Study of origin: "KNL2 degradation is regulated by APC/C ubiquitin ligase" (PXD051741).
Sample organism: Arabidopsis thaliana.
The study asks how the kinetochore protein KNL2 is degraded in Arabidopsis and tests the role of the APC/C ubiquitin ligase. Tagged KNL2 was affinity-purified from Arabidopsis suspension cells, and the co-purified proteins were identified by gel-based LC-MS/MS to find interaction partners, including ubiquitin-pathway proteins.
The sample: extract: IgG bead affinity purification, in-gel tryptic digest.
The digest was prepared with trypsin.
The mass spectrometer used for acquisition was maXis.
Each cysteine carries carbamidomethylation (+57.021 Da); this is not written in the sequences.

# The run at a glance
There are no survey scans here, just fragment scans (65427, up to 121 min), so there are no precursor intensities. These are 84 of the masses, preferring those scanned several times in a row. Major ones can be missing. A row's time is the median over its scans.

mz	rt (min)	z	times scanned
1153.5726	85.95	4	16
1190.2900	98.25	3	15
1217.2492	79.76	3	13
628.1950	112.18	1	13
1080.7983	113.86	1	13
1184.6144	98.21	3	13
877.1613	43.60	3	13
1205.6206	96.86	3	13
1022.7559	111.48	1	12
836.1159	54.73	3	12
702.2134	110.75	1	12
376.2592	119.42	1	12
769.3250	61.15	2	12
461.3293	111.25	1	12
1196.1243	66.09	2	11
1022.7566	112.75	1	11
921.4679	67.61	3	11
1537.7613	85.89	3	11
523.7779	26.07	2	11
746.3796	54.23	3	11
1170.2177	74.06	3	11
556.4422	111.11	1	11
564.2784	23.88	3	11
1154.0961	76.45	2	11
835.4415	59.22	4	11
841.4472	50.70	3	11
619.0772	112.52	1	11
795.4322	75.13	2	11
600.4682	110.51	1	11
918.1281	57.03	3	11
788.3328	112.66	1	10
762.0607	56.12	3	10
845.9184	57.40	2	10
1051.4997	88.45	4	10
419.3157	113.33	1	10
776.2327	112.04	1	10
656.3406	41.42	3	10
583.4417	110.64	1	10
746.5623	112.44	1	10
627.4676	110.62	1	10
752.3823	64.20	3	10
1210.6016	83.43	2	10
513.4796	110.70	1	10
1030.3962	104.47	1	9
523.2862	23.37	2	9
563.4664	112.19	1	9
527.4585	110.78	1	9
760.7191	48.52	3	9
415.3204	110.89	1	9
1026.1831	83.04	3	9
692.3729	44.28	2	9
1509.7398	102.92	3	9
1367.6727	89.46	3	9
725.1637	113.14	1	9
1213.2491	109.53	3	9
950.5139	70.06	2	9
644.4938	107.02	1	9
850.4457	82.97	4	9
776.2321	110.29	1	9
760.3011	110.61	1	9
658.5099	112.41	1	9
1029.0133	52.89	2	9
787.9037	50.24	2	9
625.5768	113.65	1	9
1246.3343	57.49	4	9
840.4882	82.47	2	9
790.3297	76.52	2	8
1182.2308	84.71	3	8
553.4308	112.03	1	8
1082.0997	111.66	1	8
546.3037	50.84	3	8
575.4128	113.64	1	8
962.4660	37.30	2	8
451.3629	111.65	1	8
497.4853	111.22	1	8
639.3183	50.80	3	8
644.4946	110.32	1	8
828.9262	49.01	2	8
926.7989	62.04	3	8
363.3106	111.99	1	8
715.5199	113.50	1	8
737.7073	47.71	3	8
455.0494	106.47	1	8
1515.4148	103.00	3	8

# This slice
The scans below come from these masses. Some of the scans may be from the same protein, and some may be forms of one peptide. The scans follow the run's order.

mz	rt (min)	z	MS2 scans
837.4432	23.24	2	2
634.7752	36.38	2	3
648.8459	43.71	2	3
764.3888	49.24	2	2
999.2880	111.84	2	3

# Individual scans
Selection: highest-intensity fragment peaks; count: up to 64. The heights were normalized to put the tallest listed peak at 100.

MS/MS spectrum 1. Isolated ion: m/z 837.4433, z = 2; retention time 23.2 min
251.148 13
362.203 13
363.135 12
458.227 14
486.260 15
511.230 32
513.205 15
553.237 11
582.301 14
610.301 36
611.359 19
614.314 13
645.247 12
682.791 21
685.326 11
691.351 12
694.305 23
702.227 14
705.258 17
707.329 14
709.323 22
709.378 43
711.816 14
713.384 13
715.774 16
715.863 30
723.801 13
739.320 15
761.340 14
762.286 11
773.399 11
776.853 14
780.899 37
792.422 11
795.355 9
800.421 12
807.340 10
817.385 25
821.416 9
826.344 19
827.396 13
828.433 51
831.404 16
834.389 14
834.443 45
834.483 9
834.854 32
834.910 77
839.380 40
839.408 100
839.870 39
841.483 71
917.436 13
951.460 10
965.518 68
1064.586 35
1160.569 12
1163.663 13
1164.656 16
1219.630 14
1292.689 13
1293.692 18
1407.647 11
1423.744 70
Peptide call: IHMEVVEPQPNRPK
Conf.: very strong
Other possibilities: none close
Marked peaks: b2 251.148, b4 511.230, b5 610.301, y5 611.359, b6-H2O 691.351, b6 709.378, b12 2+ 715.863, y13 2+ 780.899, precursor-H2O 2+ 828.433, y8 965.518, y9 1064.586, b10 1160.569, y10 1163.663, y10 13C 1164.656, y11 1292.689, y11 13C 1293.692, y12 1423.744

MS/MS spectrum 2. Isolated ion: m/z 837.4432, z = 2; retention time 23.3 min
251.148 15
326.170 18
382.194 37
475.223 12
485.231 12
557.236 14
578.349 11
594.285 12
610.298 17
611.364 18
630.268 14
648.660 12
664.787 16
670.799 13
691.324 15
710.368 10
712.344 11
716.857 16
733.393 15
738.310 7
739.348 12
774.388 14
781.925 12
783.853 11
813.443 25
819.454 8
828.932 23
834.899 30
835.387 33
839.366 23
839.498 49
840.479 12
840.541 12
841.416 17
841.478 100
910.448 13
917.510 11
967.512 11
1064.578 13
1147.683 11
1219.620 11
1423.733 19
Same precursor as scan 1 and at about the same time. The peaks in common include that scan's b2, b5, y5, y9 and y12.
Peptide call: IHMEVVEPQPNRPK
Conf.: strong
Other possibilities: none close
Marked peaks: b2 251.148, b3 382.194, b5 610.298, y5 611.364, y7-NH3 819.454, precursor-NH3 2+ 828.932, y9 1064.578, y12 1423.733

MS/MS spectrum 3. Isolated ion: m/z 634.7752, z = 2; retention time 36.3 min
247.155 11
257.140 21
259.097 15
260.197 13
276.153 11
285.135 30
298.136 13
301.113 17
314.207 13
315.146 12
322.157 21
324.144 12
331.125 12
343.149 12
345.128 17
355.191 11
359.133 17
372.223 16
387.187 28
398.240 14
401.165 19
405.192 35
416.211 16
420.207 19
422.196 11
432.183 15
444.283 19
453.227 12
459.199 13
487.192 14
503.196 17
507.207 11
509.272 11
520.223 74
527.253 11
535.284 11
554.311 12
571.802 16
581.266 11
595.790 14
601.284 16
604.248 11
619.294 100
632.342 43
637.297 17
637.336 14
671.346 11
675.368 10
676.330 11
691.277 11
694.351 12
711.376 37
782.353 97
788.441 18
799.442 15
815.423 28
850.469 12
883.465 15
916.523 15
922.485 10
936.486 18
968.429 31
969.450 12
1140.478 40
Peptide call: GAGDWYVDEEK
Conf.: very strong
Other possibilities: none close
Marked peaks: y2 276.153, b4 301.113, internal GDW 359.133, y3-H2O 387.187, y3 405.192, a5 459.199, b5 487.192, y4-NH3 503.196, internal YVDE 507.207, y4 520.223, y5-H2O 601.284, y5 619.294, y6 782.353, y7 968.429, y9 1140.478

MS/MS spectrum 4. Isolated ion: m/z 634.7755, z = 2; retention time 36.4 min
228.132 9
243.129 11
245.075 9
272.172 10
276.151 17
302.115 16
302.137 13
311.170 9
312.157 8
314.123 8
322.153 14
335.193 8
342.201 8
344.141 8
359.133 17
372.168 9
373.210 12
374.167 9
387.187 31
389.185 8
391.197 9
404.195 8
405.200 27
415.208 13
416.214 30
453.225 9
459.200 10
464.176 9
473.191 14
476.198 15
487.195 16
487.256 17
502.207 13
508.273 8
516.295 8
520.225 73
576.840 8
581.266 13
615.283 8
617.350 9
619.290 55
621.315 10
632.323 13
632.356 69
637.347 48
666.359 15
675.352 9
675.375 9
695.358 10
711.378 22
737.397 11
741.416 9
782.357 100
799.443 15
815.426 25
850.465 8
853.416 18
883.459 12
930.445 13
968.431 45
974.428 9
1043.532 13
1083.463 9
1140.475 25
The same precursor as scan 3 and at about the same time. Shared peaks include that scan's b5, y2, y3, y4, y5, y6, y7 and y9.
Peptide call: GAGDWYVDEEK
Conf.: very strong
Other possibilities: none close
Marked peaks: y2 276.151, internal GDW 359.133, y3-H2O 387.187, y3 405.200, a5 459.200, internal VDEE 473.191, b5 487.195, y4-H2O 502.207, y4 520.225, y5 619.290, y6 782.357, y7 968.431, y8 1083.463, y9 1140.475

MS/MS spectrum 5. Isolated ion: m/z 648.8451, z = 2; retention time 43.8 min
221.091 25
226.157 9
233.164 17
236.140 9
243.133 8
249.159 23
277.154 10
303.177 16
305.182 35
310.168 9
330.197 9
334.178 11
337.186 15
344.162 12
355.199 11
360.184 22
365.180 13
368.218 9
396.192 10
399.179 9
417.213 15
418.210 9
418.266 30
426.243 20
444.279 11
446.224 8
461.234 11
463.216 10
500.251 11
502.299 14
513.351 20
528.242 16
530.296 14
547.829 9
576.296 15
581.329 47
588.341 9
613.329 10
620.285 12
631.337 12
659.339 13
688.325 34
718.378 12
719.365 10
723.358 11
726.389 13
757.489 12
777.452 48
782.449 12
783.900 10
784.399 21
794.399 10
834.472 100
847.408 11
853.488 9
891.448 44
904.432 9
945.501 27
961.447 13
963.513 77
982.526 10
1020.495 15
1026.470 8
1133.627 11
Peptide call: YGIEGPVYLTGK
Conf.: very strong
Other possibilities: none close
Marked peaks: b2 221.091, y3 305.182, b3 334.178, internal GPVY 417.213, y4 418.266, b4 463.216, y10-NH3 2+ 530.296, y5 581.329, y7 777.452, y8 834.472, y9-H2O 945.501, y9 963.513, y11 1133.627

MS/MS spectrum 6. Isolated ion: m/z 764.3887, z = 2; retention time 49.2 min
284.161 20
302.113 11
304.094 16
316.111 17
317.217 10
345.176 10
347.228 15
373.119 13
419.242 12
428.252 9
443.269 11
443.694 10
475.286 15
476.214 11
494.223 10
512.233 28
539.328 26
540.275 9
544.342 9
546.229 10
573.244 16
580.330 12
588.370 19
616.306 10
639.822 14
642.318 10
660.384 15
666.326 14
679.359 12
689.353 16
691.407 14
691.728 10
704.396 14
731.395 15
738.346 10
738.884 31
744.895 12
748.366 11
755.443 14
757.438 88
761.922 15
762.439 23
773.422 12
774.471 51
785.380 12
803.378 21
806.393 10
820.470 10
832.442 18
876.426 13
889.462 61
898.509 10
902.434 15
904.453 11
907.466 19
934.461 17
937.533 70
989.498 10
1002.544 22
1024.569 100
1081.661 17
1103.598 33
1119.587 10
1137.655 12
Peptide call: MDGSLSYSVLQTVK
Conf.: very strong
Other possibilities: none close
Marked peaks: b3 304.094, internal GSLS 345.176, y3 347.228, b4-H2O 373.119, internal SVLQ 428.252, y4 475.286, y5 588.370, y7-NH3 757.438, y7 774.471, y8 937.533, y9 1024.569, y10 1137.655

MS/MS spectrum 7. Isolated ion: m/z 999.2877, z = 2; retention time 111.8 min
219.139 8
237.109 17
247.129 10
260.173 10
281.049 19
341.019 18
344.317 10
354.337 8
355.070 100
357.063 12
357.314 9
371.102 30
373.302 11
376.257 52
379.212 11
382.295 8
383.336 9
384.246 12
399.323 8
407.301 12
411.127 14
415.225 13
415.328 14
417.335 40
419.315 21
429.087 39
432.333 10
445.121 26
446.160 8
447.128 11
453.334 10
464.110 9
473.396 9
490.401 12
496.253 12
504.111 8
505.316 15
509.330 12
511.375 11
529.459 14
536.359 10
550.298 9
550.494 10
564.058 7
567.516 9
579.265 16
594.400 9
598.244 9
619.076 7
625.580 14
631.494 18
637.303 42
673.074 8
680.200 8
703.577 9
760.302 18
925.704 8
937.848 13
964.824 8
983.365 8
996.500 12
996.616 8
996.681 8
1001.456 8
Peptide call: unidentified

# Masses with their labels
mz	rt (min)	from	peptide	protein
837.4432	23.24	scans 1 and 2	IHMEVVEPQPNRPK	RRP44A
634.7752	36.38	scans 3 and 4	GAGDWYVDEEK	RRP44A
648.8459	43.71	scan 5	YGIEGPVYLTGK	RRP44A
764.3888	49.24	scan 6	MDGSLSYSVLQTVK	RRP44A
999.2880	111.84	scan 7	no label	-

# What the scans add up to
- Scans 1, 2, 3, 4, 5 and 6: 4 peptides of Exosome complex exonuclease RRP44 homolog A (RRP44A, Q9SHL7). These scans cover residues 869-880, 884-894 and 900-927 of its 933 residues.